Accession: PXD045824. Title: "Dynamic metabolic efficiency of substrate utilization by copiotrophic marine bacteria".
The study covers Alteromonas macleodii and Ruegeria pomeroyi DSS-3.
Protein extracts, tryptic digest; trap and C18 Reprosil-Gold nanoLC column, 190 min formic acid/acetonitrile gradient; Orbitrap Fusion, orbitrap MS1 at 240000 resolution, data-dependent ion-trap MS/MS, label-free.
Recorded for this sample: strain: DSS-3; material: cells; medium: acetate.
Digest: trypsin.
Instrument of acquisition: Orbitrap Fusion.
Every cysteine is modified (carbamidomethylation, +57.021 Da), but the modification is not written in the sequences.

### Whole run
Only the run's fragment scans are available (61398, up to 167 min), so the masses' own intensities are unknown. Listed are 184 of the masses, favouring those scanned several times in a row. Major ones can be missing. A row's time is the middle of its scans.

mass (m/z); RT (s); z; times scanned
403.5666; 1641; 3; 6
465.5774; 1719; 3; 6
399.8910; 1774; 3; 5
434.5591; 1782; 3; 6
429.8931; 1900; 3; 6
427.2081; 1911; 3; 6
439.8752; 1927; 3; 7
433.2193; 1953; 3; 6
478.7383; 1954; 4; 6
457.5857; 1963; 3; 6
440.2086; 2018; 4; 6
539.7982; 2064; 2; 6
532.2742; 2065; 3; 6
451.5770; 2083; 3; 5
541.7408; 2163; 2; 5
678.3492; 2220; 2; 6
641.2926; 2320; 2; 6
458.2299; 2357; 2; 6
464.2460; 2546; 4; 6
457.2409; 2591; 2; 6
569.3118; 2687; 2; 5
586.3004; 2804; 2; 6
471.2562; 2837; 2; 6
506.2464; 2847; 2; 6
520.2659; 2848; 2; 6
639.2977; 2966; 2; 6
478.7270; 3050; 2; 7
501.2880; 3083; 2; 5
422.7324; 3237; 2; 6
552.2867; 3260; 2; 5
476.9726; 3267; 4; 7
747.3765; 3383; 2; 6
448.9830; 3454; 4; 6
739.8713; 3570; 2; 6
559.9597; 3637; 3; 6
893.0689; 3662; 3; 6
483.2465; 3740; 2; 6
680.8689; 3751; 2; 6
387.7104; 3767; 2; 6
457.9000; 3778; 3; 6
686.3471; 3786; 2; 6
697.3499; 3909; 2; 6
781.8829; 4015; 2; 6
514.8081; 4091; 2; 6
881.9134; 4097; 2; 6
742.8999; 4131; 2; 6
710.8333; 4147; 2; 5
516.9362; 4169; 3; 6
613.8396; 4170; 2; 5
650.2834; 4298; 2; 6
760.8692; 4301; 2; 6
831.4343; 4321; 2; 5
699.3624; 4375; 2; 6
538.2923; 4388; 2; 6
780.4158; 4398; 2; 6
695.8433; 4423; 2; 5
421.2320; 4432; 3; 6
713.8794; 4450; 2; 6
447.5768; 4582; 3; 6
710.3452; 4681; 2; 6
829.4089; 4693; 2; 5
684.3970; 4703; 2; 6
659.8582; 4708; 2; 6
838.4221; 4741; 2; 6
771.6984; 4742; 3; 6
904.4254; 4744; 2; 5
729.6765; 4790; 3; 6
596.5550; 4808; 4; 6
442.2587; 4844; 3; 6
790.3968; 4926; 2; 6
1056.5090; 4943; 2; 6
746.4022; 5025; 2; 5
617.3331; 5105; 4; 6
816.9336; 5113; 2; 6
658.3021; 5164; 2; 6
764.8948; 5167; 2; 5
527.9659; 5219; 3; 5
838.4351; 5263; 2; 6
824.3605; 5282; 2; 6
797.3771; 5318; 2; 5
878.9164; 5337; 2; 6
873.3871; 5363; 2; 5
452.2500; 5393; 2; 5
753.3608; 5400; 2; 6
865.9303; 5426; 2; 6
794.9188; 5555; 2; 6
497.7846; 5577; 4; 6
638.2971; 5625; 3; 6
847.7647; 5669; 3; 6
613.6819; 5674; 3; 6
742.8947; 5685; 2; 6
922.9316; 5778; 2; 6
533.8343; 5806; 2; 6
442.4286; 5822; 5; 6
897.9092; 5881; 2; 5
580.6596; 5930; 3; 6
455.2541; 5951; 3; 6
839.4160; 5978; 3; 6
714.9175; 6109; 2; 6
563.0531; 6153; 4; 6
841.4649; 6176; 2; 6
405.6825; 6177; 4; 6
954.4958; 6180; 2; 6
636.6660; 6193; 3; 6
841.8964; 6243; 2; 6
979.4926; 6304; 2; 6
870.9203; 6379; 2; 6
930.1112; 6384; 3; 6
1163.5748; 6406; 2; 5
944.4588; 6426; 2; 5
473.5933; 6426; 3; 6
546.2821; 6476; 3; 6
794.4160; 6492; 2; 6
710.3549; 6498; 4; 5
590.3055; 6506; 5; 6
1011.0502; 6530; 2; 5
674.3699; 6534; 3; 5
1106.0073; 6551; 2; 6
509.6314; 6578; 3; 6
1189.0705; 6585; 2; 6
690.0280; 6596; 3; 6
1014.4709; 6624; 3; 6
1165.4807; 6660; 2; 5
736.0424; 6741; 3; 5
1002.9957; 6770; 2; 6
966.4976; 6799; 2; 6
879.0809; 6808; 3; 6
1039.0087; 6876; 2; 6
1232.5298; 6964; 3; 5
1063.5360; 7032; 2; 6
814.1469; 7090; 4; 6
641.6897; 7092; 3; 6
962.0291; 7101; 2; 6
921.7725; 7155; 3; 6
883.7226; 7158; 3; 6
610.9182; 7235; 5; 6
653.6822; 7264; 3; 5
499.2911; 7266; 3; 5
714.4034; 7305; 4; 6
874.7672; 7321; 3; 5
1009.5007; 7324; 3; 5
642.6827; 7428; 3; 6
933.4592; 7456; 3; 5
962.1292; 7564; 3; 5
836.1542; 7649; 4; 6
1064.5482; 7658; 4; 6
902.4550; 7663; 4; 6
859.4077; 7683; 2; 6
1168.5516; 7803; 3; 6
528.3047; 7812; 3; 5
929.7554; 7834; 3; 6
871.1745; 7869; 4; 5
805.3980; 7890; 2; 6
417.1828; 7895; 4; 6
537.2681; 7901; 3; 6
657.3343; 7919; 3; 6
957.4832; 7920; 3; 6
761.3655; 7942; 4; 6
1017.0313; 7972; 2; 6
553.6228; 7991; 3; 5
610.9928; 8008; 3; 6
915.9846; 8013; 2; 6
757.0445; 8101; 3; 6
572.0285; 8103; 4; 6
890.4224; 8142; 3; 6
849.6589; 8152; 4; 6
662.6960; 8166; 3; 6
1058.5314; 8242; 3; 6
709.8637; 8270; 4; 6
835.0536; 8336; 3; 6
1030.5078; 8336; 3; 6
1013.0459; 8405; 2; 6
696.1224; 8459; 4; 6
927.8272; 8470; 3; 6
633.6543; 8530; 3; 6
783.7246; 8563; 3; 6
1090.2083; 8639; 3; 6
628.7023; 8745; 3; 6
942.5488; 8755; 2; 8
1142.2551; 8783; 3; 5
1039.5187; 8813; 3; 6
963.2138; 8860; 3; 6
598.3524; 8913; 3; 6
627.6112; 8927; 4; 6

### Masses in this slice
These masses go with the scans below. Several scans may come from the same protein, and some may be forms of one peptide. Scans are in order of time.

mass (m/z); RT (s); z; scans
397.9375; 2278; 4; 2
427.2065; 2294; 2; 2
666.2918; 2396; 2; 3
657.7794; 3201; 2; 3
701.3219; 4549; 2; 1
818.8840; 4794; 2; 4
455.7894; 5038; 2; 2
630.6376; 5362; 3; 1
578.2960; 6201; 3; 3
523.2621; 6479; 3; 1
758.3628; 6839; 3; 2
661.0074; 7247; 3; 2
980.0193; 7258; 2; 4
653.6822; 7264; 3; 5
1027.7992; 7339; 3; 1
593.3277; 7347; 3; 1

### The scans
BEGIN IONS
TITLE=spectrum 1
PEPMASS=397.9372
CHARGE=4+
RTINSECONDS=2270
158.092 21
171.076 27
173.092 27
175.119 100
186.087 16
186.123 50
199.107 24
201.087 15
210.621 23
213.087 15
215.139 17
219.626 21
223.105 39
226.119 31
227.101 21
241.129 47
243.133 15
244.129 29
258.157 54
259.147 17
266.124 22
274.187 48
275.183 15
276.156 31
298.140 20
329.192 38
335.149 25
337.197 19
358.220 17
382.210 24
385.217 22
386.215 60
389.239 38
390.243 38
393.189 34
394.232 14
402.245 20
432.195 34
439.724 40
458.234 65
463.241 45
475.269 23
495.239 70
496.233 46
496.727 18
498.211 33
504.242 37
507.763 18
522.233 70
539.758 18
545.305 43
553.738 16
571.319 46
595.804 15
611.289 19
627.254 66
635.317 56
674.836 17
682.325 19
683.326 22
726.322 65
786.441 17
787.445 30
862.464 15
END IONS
Putative IDs:
1. TRQPDGAHVEYCR, 99%
From: Phospho-2-dehydro-3-deoxyheptonate aldolase (SPO1942, Q5LS28)
Peaks accounted for: y1-NH3 = 158.092 | y1 = 175.119 | b2-NH3 = 241.129 | b2 = 258.157 | int GAH = 266.124 | y2 = 335.149 | a3 = 358.220 | b3 = 386.215 | y6²⁺ = 432.195 | y3 = 498.211 | y9²⁺ = 553.738 | y4 = 627.254 | y5 = 726.322

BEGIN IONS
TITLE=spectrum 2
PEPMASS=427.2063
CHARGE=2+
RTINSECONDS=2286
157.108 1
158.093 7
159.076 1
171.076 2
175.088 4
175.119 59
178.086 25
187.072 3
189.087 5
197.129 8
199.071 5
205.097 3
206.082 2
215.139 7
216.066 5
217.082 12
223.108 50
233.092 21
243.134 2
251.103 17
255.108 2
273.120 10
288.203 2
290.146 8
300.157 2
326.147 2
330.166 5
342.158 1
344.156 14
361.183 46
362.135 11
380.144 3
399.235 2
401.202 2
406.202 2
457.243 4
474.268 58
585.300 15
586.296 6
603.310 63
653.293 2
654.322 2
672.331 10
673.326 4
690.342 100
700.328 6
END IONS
Putative IDs:
1. YSEIADR, 99%
From: Phospho-2-dehydro-3-deoxyheptonate aldolase (SPO1942, Q5LS28)
Peaks accounted for: y1-H2O = 157.108 | y1-NH3 = 158.093 | int AD-CO = 159.076 | y1 = 175.119 | int AD = 187.072 | int SE-CO = 189.087 | int SE-H2O = 199.071 | int EI-CO = 215.139 | int SE = 217.082 | a2 = 223.108 | b2-H2O = 233.092 | int EI = 243.134 | b2 = 251.103 | y2-NH3 = 273.120 | y2 = 290.146 | int IAD = 300.157 | int SEI = 330.166 | y3-NH3 = 344.156 | y3 = 361.183 | b3-H2O = 362.135 | b3 = 380.144 | int SEIA = 401.202 | y4-NH3 = 457.243 | y4 = 474.268 | y5-H2O = 585.300 | y5 = 603.310 | y6-H2O = 672.331 | y6 = 690.342

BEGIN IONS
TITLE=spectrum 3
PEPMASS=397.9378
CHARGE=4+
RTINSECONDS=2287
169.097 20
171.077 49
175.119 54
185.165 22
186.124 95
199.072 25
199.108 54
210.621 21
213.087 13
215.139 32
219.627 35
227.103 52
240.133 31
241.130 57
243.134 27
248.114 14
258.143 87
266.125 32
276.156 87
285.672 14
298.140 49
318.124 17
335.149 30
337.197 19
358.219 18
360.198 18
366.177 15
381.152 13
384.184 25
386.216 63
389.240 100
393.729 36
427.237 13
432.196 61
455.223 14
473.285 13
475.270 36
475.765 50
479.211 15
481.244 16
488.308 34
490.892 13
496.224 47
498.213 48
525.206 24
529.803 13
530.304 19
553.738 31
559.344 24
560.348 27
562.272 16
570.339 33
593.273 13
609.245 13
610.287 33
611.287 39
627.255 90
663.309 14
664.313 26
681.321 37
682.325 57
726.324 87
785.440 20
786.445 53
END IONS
Same precursor as scan 1 and at about the same time. Shared peaks include that scan's b3, y1, y2, y3, y4, y5, y6²⁺ and y9²⁺.
Putative IDs:
1. TRQPDGAHVEYCR, 99%
From: Phospho-2-dehydro-3-deoxyheptonate aldolase (SPO1942, Q5LS28)
Peaks accounted for: y1 = 175.119 | b2-NH3 = 241.130 | int GAH = 266.125 | y2-NH3 = 318.124 | y2 = 335.149 | a3 = 358.219 | int HVE = 366.177 | int DGAH = 381.152 | b3 = 386.216 | y6²⁺ = 432.196 | y8²⁺ = 496.224 | y3 = 498.213 | y9²⁺ = 553.738 | y4-H2O = 609.245 | y4 = 627.255 | y5 = 726.324
Likely also present: THDNGVPIANR, charge 3, m/z 398.54; its peaks: y3 = 360.198 | y4 = 473.285 | b5 = 525.206 | y5 = 570.339

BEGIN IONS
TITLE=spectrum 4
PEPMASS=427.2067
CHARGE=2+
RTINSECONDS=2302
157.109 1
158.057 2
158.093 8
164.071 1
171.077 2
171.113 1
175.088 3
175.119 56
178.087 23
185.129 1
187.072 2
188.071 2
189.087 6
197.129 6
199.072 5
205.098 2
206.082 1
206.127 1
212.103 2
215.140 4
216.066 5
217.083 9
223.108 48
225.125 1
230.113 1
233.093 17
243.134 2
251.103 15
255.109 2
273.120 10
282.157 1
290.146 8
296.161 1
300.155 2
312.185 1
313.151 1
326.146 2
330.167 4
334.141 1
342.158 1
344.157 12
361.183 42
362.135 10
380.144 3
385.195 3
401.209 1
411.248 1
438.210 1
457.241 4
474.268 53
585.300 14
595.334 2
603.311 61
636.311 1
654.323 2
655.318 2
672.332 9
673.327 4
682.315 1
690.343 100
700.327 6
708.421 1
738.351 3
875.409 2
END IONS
Same precursor as scan 2 and at about the same time. The peaks in common include scan 2's b2, b3, y1, y2, y3, y4, y5 and y6.
Putative IDs:
1. YSEIADR, 99%
From: Phospho-2-dehydro-3-deoxyheptonate aldolase (SPO1942, Q5LS28)
Peaks accounted for: y1-H2O = 157.109 | y1-NH3 = 158.093 | y1 = 175.119 | int IA = 185.129 | int AD = 187.072 | int SE-CO = 189.087 | int SE-H2O = 199.072 | int EI-CO = 215.140 | int SE = 217.083 | a2 = 223.108 | int EI-H2O = 225.125 | b2-H2O = 233.093 | int EI = 243.134 | b2 = 251.103 | y2-NH3 = 273.120 | y2 = 290.146 | int IAD = 300.155 | int SEI = 330.167 | y3-NH3 = 344.157 | y3 = 361.183 | b3-H2O = 362.135 | b3 = 380.144 | y4-NH3 = 457.241 | y4 = 474.268 | y5-H2O = 585.300 | y5 = 603.311 | y6-H2O = 672.332 | y6 = 690.343

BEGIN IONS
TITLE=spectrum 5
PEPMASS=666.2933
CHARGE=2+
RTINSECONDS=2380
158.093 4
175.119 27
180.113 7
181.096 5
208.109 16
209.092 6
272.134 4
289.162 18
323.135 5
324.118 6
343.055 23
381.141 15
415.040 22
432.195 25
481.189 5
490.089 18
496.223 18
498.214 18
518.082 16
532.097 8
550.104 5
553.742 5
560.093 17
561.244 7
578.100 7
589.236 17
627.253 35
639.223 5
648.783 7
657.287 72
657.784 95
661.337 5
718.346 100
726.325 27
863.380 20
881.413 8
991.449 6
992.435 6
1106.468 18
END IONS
Relative to scan 1, the neutral mass is about 257.15 Da lighter. Shared peaks include that scan's y1, y3, y4, y5, y6²⁺ and y9²⁺.
Putative IDs:
1. QPDGAHVEYCR, 99%
From: Phospho-2-dehydro-3-deoxyheptonate aldolase (SPO1942, Q5LS28)
Peaks accounted for: y1-NH3 = 158.093 | y1 = 175.119 | b2-H2O = 208.109 | b2-NH3 = 209.092 | b3-H2O = 323.135 | b3-NH3 = 324.118 | b4-NH3 = 381.141 | y6²⁺ = 432.195 | y3-NH3 = 481.189 | y8²⁺ = 496.223 | y3 = 498.214 | y9²⁺ = 553.742 | b6-NH3 = 589.236 | y4 = 627.253 | precursor-H2O²⁺ = 657.287 | precursor-NH3²⁺ = 657.784 | y5 = 726.325 | y6 = 863.380 | y8 = 991.449 | y9 = 1106.468

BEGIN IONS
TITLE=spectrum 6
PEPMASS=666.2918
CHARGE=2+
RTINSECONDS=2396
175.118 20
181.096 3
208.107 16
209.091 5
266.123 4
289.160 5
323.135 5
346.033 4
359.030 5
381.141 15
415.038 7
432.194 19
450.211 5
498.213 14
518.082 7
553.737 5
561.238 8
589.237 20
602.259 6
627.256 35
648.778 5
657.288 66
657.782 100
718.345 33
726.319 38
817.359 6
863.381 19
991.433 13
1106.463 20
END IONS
Same precursor as scan 5 and at about the same time. The peaks in common include that scan's y3, y4, y5, y6, y6²⁺, y8, y9 and y9²⁺.
Putative IDs:
1. QPDGAHVEYCR, 99%
From: Phospho-2-dehydro-3-deoxyheptonate aldolase (SPO1942, Q5LS28)
Peaks accounted for: y1 = 175.118 | b2-H2O = 208.107 | b2-NH3 = 209.091 | int GAH = 266.123 | b3-H2O = 323.135 | b4-NH3 = 381.141 | y6²⁺ = 432.194 | y3 = 498.213 | y9²⁺ = 553.737 | b6-NH3 = 589.237 | y10²⁺ = 602.259 | y4 = 627.256 | precursor-H2O²⁺ = 657.288 | precursor-NH3²⁺ = 657.782 | y5 = 726.319 | b8-NH3 = 817.359 | y6 = 863.381 | y8 = 991.433 | y9 = 1106.463

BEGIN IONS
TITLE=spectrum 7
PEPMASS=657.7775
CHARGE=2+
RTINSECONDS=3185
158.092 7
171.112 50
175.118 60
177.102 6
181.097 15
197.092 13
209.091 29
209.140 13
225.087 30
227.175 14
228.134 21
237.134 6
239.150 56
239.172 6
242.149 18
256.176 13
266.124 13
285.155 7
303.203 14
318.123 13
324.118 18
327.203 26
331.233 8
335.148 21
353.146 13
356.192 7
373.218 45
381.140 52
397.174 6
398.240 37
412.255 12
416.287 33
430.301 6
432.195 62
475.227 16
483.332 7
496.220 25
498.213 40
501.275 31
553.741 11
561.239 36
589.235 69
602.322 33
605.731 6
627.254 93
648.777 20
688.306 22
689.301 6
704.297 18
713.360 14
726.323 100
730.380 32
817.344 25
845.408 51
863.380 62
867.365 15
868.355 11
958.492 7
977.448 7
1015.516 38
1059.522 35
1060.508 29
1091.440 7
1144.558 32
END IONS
Relative to scan 6, this peptide measures about 17.03 Da lighter. Recurring here: that scan's y1, y3, y4, y5, y6, y6²⁺ and y9²⁺.
Putative IDs:
1. [-17.0265]-QPDGAHVEYCR, 99%
From: Phospho-2-dehydro-3-deoxyheptonate aldolase (SPO1942, Q5LS28)
Peaks accounted for: y1-NH3 = 158.092 | y1 = 175.118 | a2 = 181.097 | b2 = 209.091 | int HV-CO = 209.140 | int HV = 237.134 | int GAH = 266.124 | y2-NH3 = 318.123 | b3 = 324.118 | y2 = 335.148 | a4 = 353.146 | b4 = 381.140 | y6²⁺ = 432.195 | y8²⁺ = 496.220 | y3 = 498.213 | y9²⁺ = 553.741 | a6 = 561.239 | b6 = 589.235 | y4 = 627.254 | precursor-H2O²⁺ = 648.777 | b7 = 688.306 | y5 = 726.323 | b8 = 817.344 | y6 = 863.380
Likely also present: AVEGLDQTGAPTR, charge 2, m/z 657.83; its peaks: b2 = 171.112 | y3 = 373.218 | y5 = 501.275 | y6 = 602.322 | y7 = 730.380 | y8 = 845.408 | y9 = 958.492 | y10 = 1015.516 | y11 = 1144.558

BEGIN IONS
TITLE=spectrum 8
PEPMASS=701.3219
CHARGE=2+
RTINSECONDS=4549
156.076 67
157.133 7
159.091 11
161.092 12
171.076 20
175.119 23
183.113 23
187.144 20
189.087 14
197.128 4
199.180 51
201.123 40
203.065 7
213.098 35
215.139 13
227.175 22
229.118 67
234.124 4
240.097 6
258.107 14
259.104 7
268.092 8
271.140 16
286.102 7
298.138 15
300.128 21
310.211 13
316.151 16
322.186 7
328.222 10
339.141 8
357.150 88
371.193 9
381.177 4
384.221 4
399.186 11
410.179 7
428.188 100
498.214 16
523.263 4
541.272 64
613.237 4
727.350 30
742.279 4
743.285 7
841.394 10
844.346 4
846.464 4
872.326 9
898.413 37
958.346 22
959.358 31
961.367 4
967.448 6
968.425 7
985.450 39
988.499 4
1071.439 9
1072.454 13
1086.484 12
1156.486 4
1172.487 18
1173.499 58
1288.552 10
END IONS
Putative IDs:
1. LDSTSGNWLAGSGH, 99%
From: Phospho-2-dehydro-3-deoxyheptonate aldolase (SPO1942, Q5LS28)
Peaks accounted for: y1 = 156.076 | Imm-W = 159.091 | int ST-CO = 161.092 | int ST-H2O = 171.076 | int ST = 189.087 | a2 = 201.123 | int DS = 203.065 | y2 = 213.098 | b2 = 229.118 | int SGN = 259.104 | b3-H2O = 298.138 | y3 = 300.128 | b3 = 316.151 | y4-H2O = 339.141 | y4 = 357.150 | b4-H2O = 399.186 | y5-H2O = 410.179 | y5 = 428.188 | y6-H2O = 523.263 | y6 = 541.272 | y7 = 727.350 | y8 = 841.394 | b8-NH3 = 844.346 | y9 = 898.413 | y10-NH3 = 968.425 | y10 = 985.450 | y11 = 1086.484 | y13 = 1288.552

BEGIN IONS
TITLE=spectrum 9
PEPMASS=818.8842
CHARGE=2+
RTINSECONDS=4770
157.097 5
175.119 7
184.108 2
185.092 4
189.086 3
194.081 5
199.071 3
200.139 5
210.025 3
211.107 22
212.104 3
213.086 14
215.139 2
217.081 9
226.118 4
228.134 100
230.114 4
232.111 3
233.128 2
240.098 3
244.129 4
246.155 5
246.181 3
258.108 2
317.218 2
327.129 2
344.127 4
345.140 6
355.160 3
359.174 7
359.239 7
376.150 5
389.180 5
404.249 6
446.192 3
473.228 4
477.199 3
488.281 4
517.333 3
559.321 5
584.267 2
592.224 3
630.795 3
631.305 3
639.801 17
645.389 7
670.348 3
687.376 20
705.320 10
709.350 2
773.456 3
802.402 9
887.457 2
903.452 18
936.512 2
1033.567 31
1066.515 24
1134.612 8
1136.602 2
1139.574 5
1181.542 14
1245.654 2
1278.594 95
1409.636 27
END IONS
Putative IDs:
1. VQMPDYTDQAELAR, 99%
From: Phospho-2-dehydro-3-deoxyheptonate aldolase (SPO1942, Q5LS28)
Peaks accounted for: y1 = 175.119 | int PD-CO = 185.092 | int TD-CO = 189.086 | int TD-H2O = 199.071 | a2 = 200.139 | b2-NH3 = 211.107 | int PD = 213.086 | int TD = 217.081 | b2 = 228.134 | y2 = 246.155 | int TDQ-H2O = 327.129 | int MPD = 344.127 | int TDQ = 345.140 | b3 = 359.174 | y3 = 359.239 | int PDY = 376.150 | int PDYT = 477.199 | y4 = 488.281 | y5 = 559.321 | int PDYTD = 592.224 | y11-H2O²⁺ = 630.795 | y11²⁺ = 639.801 | y6-NH3 = 670.348 | y6 = 687.376 | y12²⁺ = 705.320 | y7 = 802.402 | y8 = 903.452 | y9 = 1066.515 | y10 = 1181.542 | y11 = 1278.594 | y12 = 1409.636
Likely also present: GVSEQTPYQGALSAVK, charge 2, m/z 817.92; its peaks: b2 = 157.097 | b3 = 244.129 | y2 = 246.181 | y3 = 317.218 | y4 = 404.249 | y5 = 517.333 | y7 = 645.389 | y8 = 773.456 | y9 = 936.512 | y10 = 1033.567 | y11 = 1134.612

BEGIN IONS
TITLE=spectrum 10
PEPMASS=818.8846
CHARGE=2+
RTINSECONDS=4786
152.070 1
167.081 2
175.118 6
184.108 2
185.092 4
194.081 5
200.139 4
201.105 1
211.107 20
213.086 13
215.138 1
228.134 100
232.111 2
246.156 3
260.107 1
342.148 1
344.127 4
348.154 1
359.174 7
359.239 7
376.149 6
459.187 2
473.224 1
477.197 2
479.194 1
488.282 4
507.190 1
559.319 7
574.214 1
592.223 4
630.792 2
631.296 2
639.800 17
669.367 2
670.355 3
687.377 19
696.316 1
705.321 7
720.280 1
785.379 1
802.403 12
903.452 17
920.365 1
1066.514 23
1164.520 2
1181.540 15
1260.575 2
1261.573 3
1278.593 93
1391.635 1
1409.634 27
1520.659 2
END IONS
Same precursor as scan 9 and at about the same time. The peaks in common include that scan's y7, y8, y9, y10, y11, y11²⁺, y12 and y12²⁺.
Putative IDs:
1. VQMPDYTDQAELAR, 99%
From: Phospho-2-dehydro-3-deoxyheptonate aldolase (SPO1942, Q5LS28)
Peaks accounted for: y1 = 175.118 | int PD-CO = 185.092 | a2 = 200.139 | b2-NH3 = 211.107 | int PD = 213.086 | b2 = 228.134 | int QM-CO = 232.111 | y2 = 246.156 | int QM = 260.107 | b3-NH3 = 342.148 | int MPD = 344.127 | b3 = 359.174 | y3 = 359.239 | int PDY = 376.149 | int PDYT = 477.197 | y4 = 488.282 | int MPDY = 507.190 | y5 = 559.319 | int PDYTD = 592.223 | y11-H2O²⁺ = 630.792 | y11-H2O²⁺+i = 631.296 | y11²⁺ = 639.800 | y6-H2O = 669.367 | y6-NH3 = 670.355 | y6 = 687.377 | y12-H2O²⁺ = 696.316 | y12²⁺ = 705.321 | int PDYTDQ = 720.280 | y7-NH3 = 785.379 | y7 = 802.403 | y8 = 903.452 | y9 = 1066.514 | y10-NH3 = 1164.520 | y10 = 1181.540 | y11-H2O = 1260.575 | y11-NH3 = 1261.573 | y11 = 1278.593 | y12 = 1409.634 | y13-NH3 = 1520.659

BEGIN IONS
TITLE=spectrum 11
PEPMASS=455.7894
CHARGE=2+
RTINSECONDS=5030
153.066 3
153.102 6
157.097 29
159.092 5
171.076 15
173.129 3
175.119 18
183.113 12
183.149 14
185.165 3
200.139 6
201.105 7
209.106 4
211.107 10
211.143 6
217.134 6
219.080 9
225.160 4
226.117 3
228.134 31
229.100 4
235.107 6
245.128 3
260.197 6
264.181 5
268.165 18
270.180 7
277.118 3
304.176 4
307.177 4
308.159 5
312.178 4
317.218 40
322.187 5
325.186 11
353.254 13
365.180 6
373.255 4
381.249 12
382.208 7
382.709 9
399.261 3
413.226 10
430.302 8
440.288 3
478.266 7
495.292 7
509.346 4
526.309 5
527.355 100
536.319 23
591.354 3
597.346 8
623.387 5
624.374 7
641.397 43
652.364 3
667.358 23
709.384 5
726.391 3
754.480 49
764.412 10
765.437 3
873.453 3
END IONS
Putative IDs:
1. GVLNPIGLK, 99%
From: Phospho-2-dehydro-3-deoxyheptonate aldolase (SPO1942, Q5LS28)
Peaks accounted for: b2 = 157.097 | int PI-CO = 183.149 | int LN-CO = 200.139 | int PI = 211.143 | int LN = 228.134 | y2 = 260.197 | y5²⁺ = 264.181 | int PIG = 268.165 | b3 = 270.180 | y3 = 317.218 | int LNP = 325.186 | int PIGL = 381.249 | int NPIG = 382.208 | y4 = 430.302 | y5 = 527.355 | y6-NH3 = 624.374 | y6 = 641.397 | y7 = 754.480
Likely also present: FPMYVVR, charge 2, m/z 456.24; its peaks: y1 = 175.119 | b2 = 245.128 | y3 = 373.255 | y4 = 536.319 | y5 = 667.358 | y6 = 764.412

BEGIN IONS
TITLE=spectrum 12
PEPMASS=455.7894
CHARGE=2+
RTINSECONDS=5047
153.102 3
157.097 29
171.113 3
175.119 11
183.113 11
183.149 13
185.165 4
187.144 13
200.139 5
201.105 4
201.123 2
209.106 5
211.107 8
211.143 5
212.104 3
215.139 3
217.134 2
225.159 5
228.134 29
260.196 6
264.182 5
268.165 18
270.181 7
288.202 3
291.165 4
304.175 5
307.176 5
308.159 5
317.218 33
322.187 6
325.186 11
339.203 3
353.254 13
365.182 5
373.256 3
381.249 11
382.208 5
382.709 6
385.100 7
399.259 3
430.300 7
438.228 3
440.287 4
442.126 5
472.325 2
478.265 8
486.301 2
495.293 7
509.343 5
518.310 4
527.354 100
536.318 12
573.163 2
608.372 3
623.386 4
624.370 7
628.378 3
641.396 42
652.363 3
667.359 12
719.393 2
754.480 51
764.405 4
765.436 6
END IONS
The same precursor as scan 11 and at about the same time. The peaks in common include scan 11's b3, y2, y3, y4, y5, y5²⁺, y6 and y7.
Putative IDs:
1. GVLNPIGLK, 99%
From: Phospho-2-dehydro-3-deoxyheptonate aldolase (SPO1942, Q5LS28)
Peaks accounted for: b2 = 157.097 | int IG = 171.113 | int PI-CO = 183.149 | int LN-CO = 200.139 | int PI = 211.143 | int NP = 212.104 | int LN = 228.134 | y2 = 260.196 | y5²⁺ = 264.182 | int PIG = 268.165 | b3 = 270.181 | y3 = 317.218 | int LNP = 325.186 | int PIGL = 381.249 | int NPIG = 382.208 | y4 = 430.300 | y5 = 527.354 | y6-NH3 = 624.370 | y6 = 641.396 | y7 = 754.480

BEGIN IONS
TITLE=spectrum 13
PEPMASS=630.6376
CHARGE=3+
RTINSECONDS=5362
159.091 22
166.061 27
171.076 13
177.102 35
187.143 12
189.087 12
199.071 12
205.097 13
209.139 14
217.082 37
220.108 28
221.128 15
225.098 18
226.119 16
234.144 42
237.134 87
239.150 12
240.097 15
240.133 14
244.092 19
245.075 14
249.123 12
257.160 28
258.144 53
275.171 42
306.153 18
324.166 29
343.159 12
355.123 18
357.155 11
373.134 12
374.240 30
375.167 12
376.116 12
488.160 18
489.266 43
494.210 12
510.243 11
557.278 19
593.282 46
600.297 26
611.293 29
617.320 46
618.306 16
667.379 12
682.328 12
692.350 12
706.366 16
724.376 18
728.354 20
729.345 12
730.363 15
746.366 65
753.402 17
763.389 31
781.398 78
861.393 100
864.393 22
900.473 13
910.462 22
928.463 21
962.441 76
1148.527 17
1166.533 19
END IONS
Putative IDs:
1. VHSWTLGFTDEQDVQK, 99%
From: Phospho-2-dehydro-3-deoxyheptonate aldolase (SPO1942, Q5LS28)
Peaks accounted for: Imm-W = 159.091 | int GF-CO = 177.102 | int TD-CO = 189.087 | int TD-H2O = 199.071 | int GF = 205.097 | a2 = 209.139 | int TD = 217.082 | int FT-CO = 221.128 | int HS = 225.098 | b2 = 237.134 | int QD = 244.092 | int DE = 245.075 | int FT = 249.123 | y2-H2O = 257.160 | y2-NH3 = 258.144 | y2 = 275.171 | b5²⁺ = 306.153 | b3 = 324.166 | int QDV = 343.159 | int DEQ-H2O = 355.123 | int SWT-H2O = 357.155 | int DEQ = 373.134 | y3 = 374.240 | int SWT = 375.167 | int DEQD = 488.160 | y4 = 489.266 | b4 = 510.243 | b5-H2O = 593.282 | y5-NH3 = 600.297 | b5 = 611.293 | y5 = 617.320 | y12-NH3²⁺ = 682.328 | b6-H2O = 706.366 | b6 = 724.376 | y6-H2O = 728.354 | y6-NH3 = 729.345 | y6 = 746.366 | a7 = 753.402 | b7-H2O = 763.389 | b7 = 781.398 | y7 = 861.393 | a8 = 900.473 | b8-H2O = 910.462 | b8 = 928.463 | y8 = 962.441 | y10-H2O = 1148.527 | y10 = 1166.533

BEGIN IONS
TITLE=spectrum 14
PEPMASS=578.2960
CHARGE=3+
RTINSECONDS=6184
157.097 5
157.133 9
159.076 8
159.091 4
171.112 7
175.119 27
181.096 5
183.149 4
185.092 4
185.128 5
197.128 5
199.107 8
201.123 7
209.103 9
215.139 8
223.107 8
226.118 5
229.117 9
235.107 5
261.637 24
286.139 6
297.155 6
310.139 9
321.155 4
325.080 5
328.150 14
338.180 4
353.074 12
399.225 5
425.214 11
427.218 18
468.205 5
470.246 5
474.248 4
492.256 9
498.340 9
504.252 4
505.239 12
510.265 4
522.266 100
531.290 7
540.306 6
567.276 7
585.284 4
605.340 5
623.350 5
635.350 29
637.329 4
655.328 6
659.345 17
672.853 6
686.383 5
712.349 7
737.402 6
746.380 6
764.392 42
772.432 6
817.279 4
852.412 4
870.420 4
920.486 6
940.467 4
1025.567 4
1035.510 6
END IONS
Putative IDs:
1. SAPTEVLDGVELPSYR, 99%
From: Phospho-2-dehydro-3-deoxyheptonate aldolase (SPO1942, Q5LS28)
Peaks accounted for: int GV = 157.097 | b2 = 159.076 | int PT-CO = 171.112 | y1 = 175.119 | int PT-H2O = 181.096 | int PS = 185.092 | int PT = 199.107 | int EV-CO = 201.123 | int EV = 229.117 | y4²⁺ = 261.637 | int LDG = 286.139 | int PTE-H2O = 310.139 | y2-NH3 = 321.155 | int PTE = 328.150 | y2 = 338.180 | int GVEL = 399.225 | y3 = 425.214 | int PTEV = 427.218 | b5-H2O = 468.205 | y4-H2O = 504.252 | y4-NH3 = 505.239 | y4 = 522.266 | int PTEVL = 540.306 | b6-H2O = 567.276 | b6 = 585.284 | y5 = 635.350 | int PTEVLD = 655.328 | y6-H2O = 746.380 | y6 = 764.392 | b9-H2O = 852.412 | b9 = 870.420 | y8 = 920.486 | y9 = 1035.510

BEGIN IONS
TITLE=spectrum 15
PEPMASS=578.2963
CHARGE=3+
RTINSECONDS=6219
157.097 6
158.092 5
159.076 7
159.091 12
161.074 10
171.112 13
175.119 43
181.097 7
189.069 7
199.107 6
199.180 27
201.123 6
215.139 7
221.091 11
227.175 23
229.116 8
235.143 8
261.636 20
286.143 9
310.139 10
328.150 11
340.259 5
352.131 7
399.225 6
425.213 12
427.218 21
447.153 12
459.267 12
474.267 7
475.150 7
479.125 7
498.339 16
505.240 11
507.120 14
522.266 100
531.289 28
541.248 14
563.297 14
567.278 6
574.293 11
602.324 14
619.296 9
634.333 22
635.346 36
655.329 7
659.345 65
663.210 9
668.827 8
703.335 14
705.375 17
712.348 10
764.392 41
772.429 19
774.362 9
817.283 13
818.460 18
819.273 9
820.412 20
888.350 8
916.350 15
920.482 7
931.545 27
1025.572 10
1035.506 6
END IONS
The same precursor as scan 14. The peaks in common include that scan's y1, y3, y4, y4²⁺, y5, y6, y8 and y9.
Putative IDs:
1. SAPTEVLDGVELPSYR, 99%
From: Phospho-2-dehydro-3-deoxyheptonate aldolase (SPO1942, Q5LS28)
Peaks accounted for: y1-NH3 = 158.092 | b2 = 159.076 | y1 = 175.119 | y4²⁺ = 261.636 | int PTE-H2O = 310.139 | int PTE = 328.150 | int GVEL = 399.225 | y3 = 425.213 | int PTEV = 427.218 | y4-NH3 = 505.240 | y4 = 522.266 | b6-H2O = 567.278 | y5 = 635.346 | int PTEVLD = 655.329 | y6 = 764.392 | y8 = 920.482 | y9 = 1035.506

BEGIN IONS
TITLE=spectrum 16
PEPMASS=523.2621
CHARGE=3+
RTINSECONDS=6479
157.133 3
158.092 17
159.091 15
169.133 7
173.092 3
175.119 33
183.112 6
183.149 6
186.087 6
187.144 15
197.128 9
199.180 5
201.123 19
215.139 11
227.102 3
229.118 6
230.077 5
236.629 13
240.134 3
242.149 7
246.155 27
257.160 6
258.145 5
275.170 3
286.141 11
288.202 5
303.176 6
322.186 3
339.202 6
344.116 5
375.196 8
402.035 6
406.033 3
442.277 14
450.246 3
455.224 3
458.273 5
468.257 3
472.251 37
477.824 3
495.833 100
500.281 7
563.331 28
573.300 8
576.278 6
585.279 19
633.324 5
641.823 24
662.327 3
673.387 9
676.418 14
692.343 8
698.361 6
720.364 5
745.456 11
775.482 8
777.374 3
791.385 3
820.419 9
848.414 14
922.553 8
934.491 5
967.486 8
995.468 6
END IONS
Putative IDs:
1. GDIINELAFTPEAR and a sodium ion in place of a proton (+21.982 Da), position not fixed by the fragments, 90%
From: Phospho-2-dehydro-3-deoxyheptonate aldolase (SPO1942, Q5LS28)
Peaks accounted for: y1-NH3 = 158.092 | y1 = 175.119 | y4²⁺ = 236.629 | y2 = 246.155 | a3 = 258.145 | b3 = 286.141 | y3 = 375.196 | y4-NH3 = 455.224 | y4 = 472.251 | y5 = 573.300 | y10-H2O²⁺ = 576.278 | y10²⁺ = 585.279 | y11²⁺ = 641.823 | y12²⁺ = 698.361 | y6 = 720.364 | b7 = 777.374 | a8 = 820.419 | b8 = 848.414 | a9 = 967.486 | b9 = 995.468

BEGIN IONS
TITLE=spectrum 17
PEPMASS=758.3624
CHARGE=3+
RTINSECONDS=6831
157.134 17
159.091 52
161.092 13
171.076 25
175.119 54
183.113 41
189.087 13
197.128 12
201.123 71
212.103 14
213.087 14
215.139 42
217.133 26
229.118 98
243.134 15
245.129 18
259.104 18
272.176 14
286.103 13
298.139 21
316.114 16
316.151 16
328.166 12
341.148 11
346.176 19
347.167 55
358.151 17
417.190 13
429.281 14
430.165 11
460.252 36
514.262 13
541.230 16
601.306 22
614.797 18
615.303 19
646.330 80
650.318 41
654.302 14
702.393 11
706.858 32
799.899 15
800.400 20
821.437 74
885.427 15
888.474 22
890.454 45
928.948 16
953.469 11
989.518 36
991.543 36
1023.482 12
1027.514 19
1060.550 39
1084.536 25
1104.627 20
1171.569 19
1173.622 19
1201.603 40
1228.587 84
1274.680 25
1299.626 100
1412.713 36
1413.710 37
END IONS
Against scan 8, the neutral mass is about 871.44 Da heavier. The peaks in common include that scan's b2 and b3. Moved by the same mass: scan 8's y1 to 1027.514 (y8 here), y2 to 1084.536 (y9 here), y3 to 1171.569 (y10 here), y4 to 1228.587 (y11 here), y5 to 1299.626 (y12 here).
Putative IDs:
1. LDSTSGNWLAGSGHMIWIGDR, 99%
From: Phospho-2-dehydro-3-deoxyheptonate aldolase (SPO1942, Q5LS28)
Peaks accounted for: Imm-W = 159.091 | int ST-CO = 161.092 | int ST-H2O = 171.076 | y1 = 175.119 | int ST = 189.087 | a2 = 201.123 | b2 = 229.118 | int SGN = 259.104 | b3-H2O = 298.139 | b3 = 316.151 | y3 = 347.167 | int GNW = 358.151 | y4 = 460.252 | y8²⁺ = 514.262 | y11²⁺ = 614.797 | y11²⁺+i = 615.303 | y5 = 646.330 | y12²⁺ = 650.318 | y13²⁺ = 706.858 | y14²⁺ = 799.899 | y14²⁺+i = 800.400 | y16²⁺ = 885.427 | y7 = 890.454 | y17²⁺ = 928.948 | y8 = 1027.514 | y9 = 1084.536 | y10 = 1171.569 | y11 = 1228.587 | y12 = 1299.626 | y13 = 1412.713 | y13+i = 1413.710

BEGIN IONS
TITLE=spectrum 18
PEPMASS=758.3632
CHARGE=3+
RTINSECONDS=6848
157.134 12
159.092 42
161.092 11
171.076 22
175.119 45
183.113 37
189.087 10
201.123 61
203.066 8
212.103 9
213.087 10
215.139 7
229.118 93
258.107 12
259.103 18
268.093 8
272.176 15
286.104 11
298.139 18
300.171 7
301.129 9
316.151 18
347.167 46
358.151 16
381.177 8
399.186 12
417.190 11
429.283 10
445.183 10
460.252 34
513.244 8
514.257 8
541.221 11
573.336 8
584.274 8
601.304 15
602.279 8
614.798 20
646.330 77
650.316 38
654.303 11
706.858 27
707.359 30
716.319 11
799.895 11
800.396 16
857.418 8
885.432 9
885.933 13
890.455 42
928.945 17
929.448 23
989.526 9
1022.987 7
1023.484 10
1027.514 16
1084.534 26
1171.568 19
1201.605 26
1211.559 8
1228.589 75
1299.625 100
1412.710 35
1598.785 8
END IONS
Same precursor as scan 17 and at about the same time. The peaks in common include that scan's y11²⁺, y12, y12²⁺, y13, y13²⁺, y14²⁺, y16²⁺ and y17²⁺.
Putative IDs:
1. LDSTSGNWLAGSGHMIWIGDR, 99%
From: Phospho-2-dehydro-3-deoxyheptonate aldolase (SPO1942, Q5LS28)
Peaks accounted for: Imm-W = 159.092 | int ST-CO = 161.092 | int ST-H2O = 171.076 | y1 = 175.119 | int ST = 189.087 | a2 = 201.123 | int DS = 203.066 | b2 = 229.118 | int SGN = 259.103 | int WL-CO = 272.176 | b3-H2O = 298.139 | int WL = 300.171 | int NW = 301.129 | b3 = 316.151 | y3 = 347.167 | int GNW = 358.151 | b4-H2O = 399.186 | int SGNW = 445.183 | y4 = 460.252 | y8²⁺ = 514.257 | y11²⁺ = 614.798 | y5 = 646.330 | y12²⁺ = 650.316 | y13²⁺ = 706.858 | y13²⁺+i = 707.359 | y14²⁺ = 799.895 | y14²⁺+i = 800.396 | y16²⁺ = 885.432 | y16²⁺+i = 885.933 | y7 = 890.455 | y17²⁺ = 928.945 | y17²⁺+i = 929.448 | y19²⁺ = 1022.987 | y19²⁺+i = 1023.484 | y8 = 1027.514 | y9 = 1084.534 | y10 = 1171.568 | y11-NH3 = 1211.559 | y11 = 1228.589 | y12 = 1299.625 | y13 = 1412.710 | y14 = 1598.785

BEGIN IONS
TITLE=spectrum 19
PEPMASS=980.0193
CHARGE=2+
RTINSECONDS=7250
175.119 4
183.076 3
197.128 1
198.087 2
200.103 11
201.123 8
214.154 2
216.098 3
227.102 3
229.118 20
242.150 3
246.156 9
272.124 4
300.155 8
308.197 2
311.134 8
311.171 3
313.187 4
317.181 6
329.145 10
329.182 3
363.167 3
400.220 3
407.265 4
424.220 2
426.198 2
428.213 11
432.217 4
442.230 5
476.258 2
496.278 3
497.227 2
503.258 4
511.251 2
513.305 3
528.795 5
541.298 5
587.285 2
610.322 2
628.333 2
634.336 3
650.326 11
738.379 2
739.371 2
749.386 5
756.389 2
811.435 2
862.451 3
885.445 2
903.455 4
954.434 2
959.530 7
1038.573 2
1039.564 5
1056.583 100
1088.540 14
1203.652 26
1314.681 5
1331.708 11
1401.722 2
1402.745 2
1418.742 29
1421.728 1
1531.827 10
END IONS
Putative IDs:
1. VEAQLSQFPPLVFAGEAR, 99%
From: Phospho-2-dehydro-3-deoxyheptonate aldolase (SPO1942, Q5LS28)
Peaks accounted for: y1 = 175.119 | int SQ-H2O = 198.087 | int AQ = 200.103 | a2 = 201.123 | int QL-CO = 214.154 | int SQ = 216.098 | b2 = 229.118 | int QL = 242.150 | y2 = 246.156 | b3 = 300.155 | int PPL = 308.197 | int EAQ-H2O = 311.134 | int QLS-H2O = 311.171 | int AQL = 313.187 | int EAQ = 329.145 | int QLS = 329.182 | int SQF = 363.167 | a4 = 400.220 | int PPLV = 407.265 | b4 = 428.213 | y4 = 432.217 | int EAQL = 442.230 | y5 = 503.258 | a5 = 513.305 | y10²⁺ = 528.795 | b5 = 541.298 | b6-H2O = 610.322 | b6 = 628.333 | y6 = 650.326 | b7-H2O = 738.379 | b7 = 756.389 | b8-H2O = 885.445 | b8 = 903.455 | y9 = 959.530 | y10-H2O = 1038.573 | y10-NH3 = 1039.564 | y10 = 1056.583 | y11 = 1203.652 | y12-NH3 = 1314.681 | y12 = 1331.708 | y13-NH3 = 1401.722 | y13 = 1418.742 | y14 = 1531.827

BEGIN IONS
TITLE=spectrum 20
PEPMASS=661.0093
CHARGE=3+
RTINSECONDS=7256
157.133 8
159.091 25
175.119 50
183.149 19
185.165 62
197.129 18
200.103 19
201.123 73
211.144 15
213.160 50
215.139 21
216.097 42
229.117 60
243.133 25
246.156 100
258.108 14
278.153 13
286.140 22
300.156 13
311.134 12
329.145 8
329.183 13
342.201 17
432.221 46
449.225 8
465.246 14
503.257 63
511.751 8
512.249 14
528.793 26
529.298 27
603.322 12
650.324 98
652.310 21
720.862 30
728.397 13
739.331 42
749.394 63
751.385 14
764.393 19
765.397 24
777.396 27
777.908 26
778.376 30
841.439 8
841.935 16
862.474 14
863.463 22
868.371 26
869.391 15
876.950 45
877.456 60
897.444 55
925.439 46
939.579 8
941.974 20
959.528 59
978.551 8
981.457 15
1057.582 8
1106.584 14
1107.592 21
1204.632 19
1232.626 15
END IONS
Putative IDs: no reliable match

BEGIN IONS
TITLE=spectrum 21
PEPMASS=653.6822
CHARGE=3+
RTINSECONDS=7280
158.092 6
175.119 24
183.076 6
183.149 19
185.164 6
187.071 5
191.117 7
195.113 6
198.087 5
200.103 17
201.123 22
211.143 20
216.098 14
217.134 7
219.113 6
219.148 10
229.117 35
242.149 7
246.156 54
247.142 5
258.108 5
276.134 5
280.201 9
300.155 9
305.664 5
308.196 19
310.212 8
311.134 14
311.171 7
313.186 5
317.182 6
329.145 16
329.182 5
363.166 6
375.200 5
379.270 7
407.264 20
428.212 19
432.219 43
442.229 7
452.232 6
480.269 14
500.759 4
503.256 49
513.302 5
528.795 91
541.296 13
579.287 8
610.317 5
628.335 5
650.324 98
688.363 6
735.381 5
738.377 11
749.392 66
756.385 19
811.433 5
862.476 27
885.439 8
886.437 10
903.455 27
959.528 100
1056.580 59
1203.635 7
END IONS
The same neutral mass as scan 19, at another charge and at about the same time. Shared peaks include that scan's y1, y2, y4, y5, y6, y9, y10 and y10²⁺.
Putative IDs:
1. VEAQLSQFPPLVFAGEAR, 99%
From: Phospho-2-dehydro-3-deoxyheptonate aldolase (SPO1942, Q5LS28)
Peaks accounted for: y1-NH3 = 158.092 | y1 = 175.119 | int PL-CO = 183.149 | int GE = 187.071 | int FA-CO = 191.117 | int PP = 195.113 | int SQ-H2O = 198.087 | int AQ = 200.103 | a2 = 201.123 | int PL = 211.143 | int SQ = 216.098 | int FA = 219.113 | int VF-CO = 219.148 | b2 = 229.117 | int QL = 242.149 | y2 = 246.156 | int VF = 247.142 | int AGE = 258.108 | int QF = 276.134 | b3 = 300.155 | int PPL = 308.196 | int PLV = 310.212 | int EAQ-H2O = 311.134 | int QLS-H2O = 311.171 | int AQL = 313.186 | int EAQ = 329.145 | int QLS = 329.182 | int SQF = 363.166 | y3 = 375.200 | int PPLV = 407.264 | b4 = 428.212 | y4 = 432.219 | int EAQL = 442.229 | y9²⁺ = 480.269 | y5 = 503.256 | a5 = 513.302 | y10²⁺ = 528.795 | b5 = 541.296 | b6-H2O = 610.317 | b6 = 628.335 | y6 = 650.324 | b7-H2O = 738.377 | y7 = 749.392 | b7 = 756.385 | y8 = 862.476 | b8-H2O = 885.439 | b8-NH3 = 886.437 | b8 = 903.455 | y9 = 959.528 | y10 = 1056.580

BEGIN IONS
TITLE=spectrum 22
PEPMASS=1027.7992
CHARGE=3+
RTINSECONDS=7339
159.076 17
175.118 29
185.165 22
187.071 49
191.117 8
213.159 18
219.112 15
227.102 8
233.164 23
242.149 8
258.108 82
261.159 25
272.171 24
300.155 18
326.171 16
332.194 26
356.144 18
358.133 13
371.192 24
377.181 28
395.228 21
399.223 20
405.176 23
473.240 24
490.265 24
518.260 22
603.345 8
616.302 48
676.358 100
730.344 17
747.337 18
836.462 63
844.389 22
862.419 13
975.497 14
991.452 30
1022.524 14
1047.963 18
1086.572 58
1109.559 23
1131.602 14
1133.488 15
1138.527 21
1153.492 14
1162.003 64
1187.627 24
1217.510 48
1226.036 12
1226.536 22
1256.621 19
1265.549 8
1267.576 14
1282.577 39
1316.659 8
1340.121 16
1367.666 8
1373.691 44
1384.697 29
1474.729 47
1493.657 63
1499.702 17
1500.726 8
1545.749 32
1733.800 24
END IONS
Putative IDs:
1. GEAFLLQGGDCAESFDQFSADGIRDTFK, 99%
From: Phospho-2-dehydro-3-deoxyheptonate aldolase (SPO1942, Q5LS28)
Peaks accounted for: a2 = 159.076 | b2 = 187.071 | b3 = 258.108 | int AFL = 332.194 | int QGGD = 358.133 | a4 = 377.181 | y3 = 395.228 | b4 = 405.176 | a5 = 490.265 | b5 = 518.260 | y7 = 836.462 | y9 = 1022.524 | y10 = 1109.559 | y20²⁺ = 1133.488 | y21-NH3²⁺ = 1153.492 | y21²⁺ = 1162.003 | y22-NH3²⁺ = 1217.510 | y22²⁺ = 1226.036 | y22²⁺+i = 1226.536 | y11 = 1256.621 | y23²⁺ = 1282.577 | y12-NH3 = 1367.666 | y12 = 1384.697 | y13 = 1499.702 | y15 = 1733.800

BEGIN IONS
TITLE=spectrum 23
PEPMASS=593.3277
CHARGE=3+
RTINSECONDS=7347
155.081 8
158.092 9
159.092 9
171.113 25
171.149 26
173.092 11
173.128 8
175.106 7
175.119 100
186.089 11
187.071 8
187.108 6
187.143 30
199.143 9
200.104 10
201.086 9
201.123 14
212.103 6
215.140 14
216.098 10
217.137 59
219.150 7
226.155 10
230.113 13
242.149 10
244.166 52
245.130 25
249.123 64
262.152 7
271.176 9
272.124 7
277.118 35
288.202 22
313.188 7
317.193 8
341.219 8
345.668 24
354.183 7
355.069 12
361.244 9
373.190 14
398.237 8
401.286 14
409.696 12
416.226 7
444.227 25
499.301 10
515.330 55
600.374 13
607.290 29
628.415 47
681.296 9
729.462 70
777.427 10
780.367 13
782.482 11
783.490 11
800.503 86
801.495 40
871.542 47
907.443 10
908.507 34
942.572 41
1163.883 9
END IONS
Putative IDs:
1. MLQAYTQAAATLNLLR, 99%
From: Phospho-2-dehydro-3-deoxyheptonate aldolase (SPO1942, Q5LS28)
Peaks accounted for: int AT-H2O = 155.081 | y1-NH3 = 158.092 | int AT = 173.092 | y1 = 175.119 | int TL-CO = 187.143 | int QA = 200.104 | int TQ-H2O = 212.103 | int TL = 215.140 | a2 = 217.137 | int TQ = 230.113 | int LQ = 242.149 | b2 = 245.130 | y2-NH3 = 271.176 | y2 = 288.202 | int LQA = 313.188 | int LNL = 341.219 | b3 = 373.190 | y3 = 401.286 | b4 = 444.227 | y4 = 515.330 | b5 = 607.290 | y5 = 628.415 | y6 = 729.462 | y7-H2O = 782.482 | y7-H2O+i = 783.490 | y7 = 800.503 | y8 = 871.542 | b8 = 907.443 | y9 = 942.572

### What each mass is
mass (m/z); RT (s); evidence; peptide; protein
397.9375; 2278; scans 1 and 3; TRQPDGAHVEYCR; Phospho-2-dehydro-3-deoxyheptonate aldolase (Q5LS28)
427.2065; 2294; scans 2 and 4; YSEIADR; Phospho-2-dehydro-3-deoxyheptonate aldolase (Q5LS28)
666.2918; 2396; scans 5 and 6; QPDGAHVEYCR; Phospho-2-dehydro-3-deoxyheptonate aldolase (Q5LS28)
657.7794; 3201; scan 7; [-17.0265]-QPDGAHVEYCR; Phospho-2-dehydro-3-deoxyheptonate aldolase (Q5LS28)
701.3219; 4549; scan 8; LDSTSGNWLAGSGH; Phospho-2-dehydro-3-deoxyheptonate aldolase (Q5LS28)
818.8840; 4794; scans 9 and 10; VQMPDYTDQAELAR; Phospho-2-dehydro-3-deoxyheptonate aldolase (Q5LS28)
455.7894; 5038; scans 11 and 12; GVLNPIGLK; Phospho-2-dehydro-3-deoxyheptonate aldolase (Q5LS28)
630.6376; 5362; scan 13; VHSWTLGFTDEQDVQK; Phospho-2-dehydro-3-deoxyheptonate aldolase (Q5LS28)
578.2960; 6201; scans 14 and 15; SAPTEVLDGVELPSYR; Phospho-2-dehydro-3-deoxyheptonate aldolase (Q5LS28)
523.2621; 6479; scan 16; GDIINELAFTPEAR + a sodium ion in place of a proton (+21.982 Da) (site open); Phospho-2-dehydro-3-deoxyheptonate aldolase (Q5LS28)
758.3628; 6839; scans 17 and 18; LDSTSGNWLAGSGHMIWIGDR; Phospho-2-dehydro-3-deoxyheptonate aldolase (Q5LS28)
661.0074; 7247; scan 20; not assigned; -
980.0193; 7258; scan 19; VEAQLSQFPPLVFAGEAR; Phospho-2-dehydro-3-deoxyheptonate aldolase (Q5LS28)
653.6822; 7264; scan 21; VEAQLSQFPPLVFAGEAR; Phospho-2-dehydro-3-deoxyheptonate aldolase (Q5LS28)
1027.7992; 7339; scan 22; GEAFLLQGGDCAESFDQFSADGIRDTFK; Phospho-2-dehydro-3-deoxyheptonate aldolase (Q5LS28)
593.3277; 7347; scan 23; MLQAYTQAAATLNLLR; Phospho-2-dehydro-3-deoxyheptonate aldolase (Q5LS28)

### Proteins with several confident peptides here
- Scans 1, 2, 3, 4, 5, 6, 7, 8, 9, 10, 11, 12, 13, 14, 15, 16, 17, 18, 19, 21, 22 and 23: 13 peptides of Phospho-2-dehydro-3-deoxyheptonate aldolase (SPO1942, Q5LS28). These scans cover residues 24-55, 67-94, 126-155, 162-177, 190-212 and 256-298 of its 465 residues.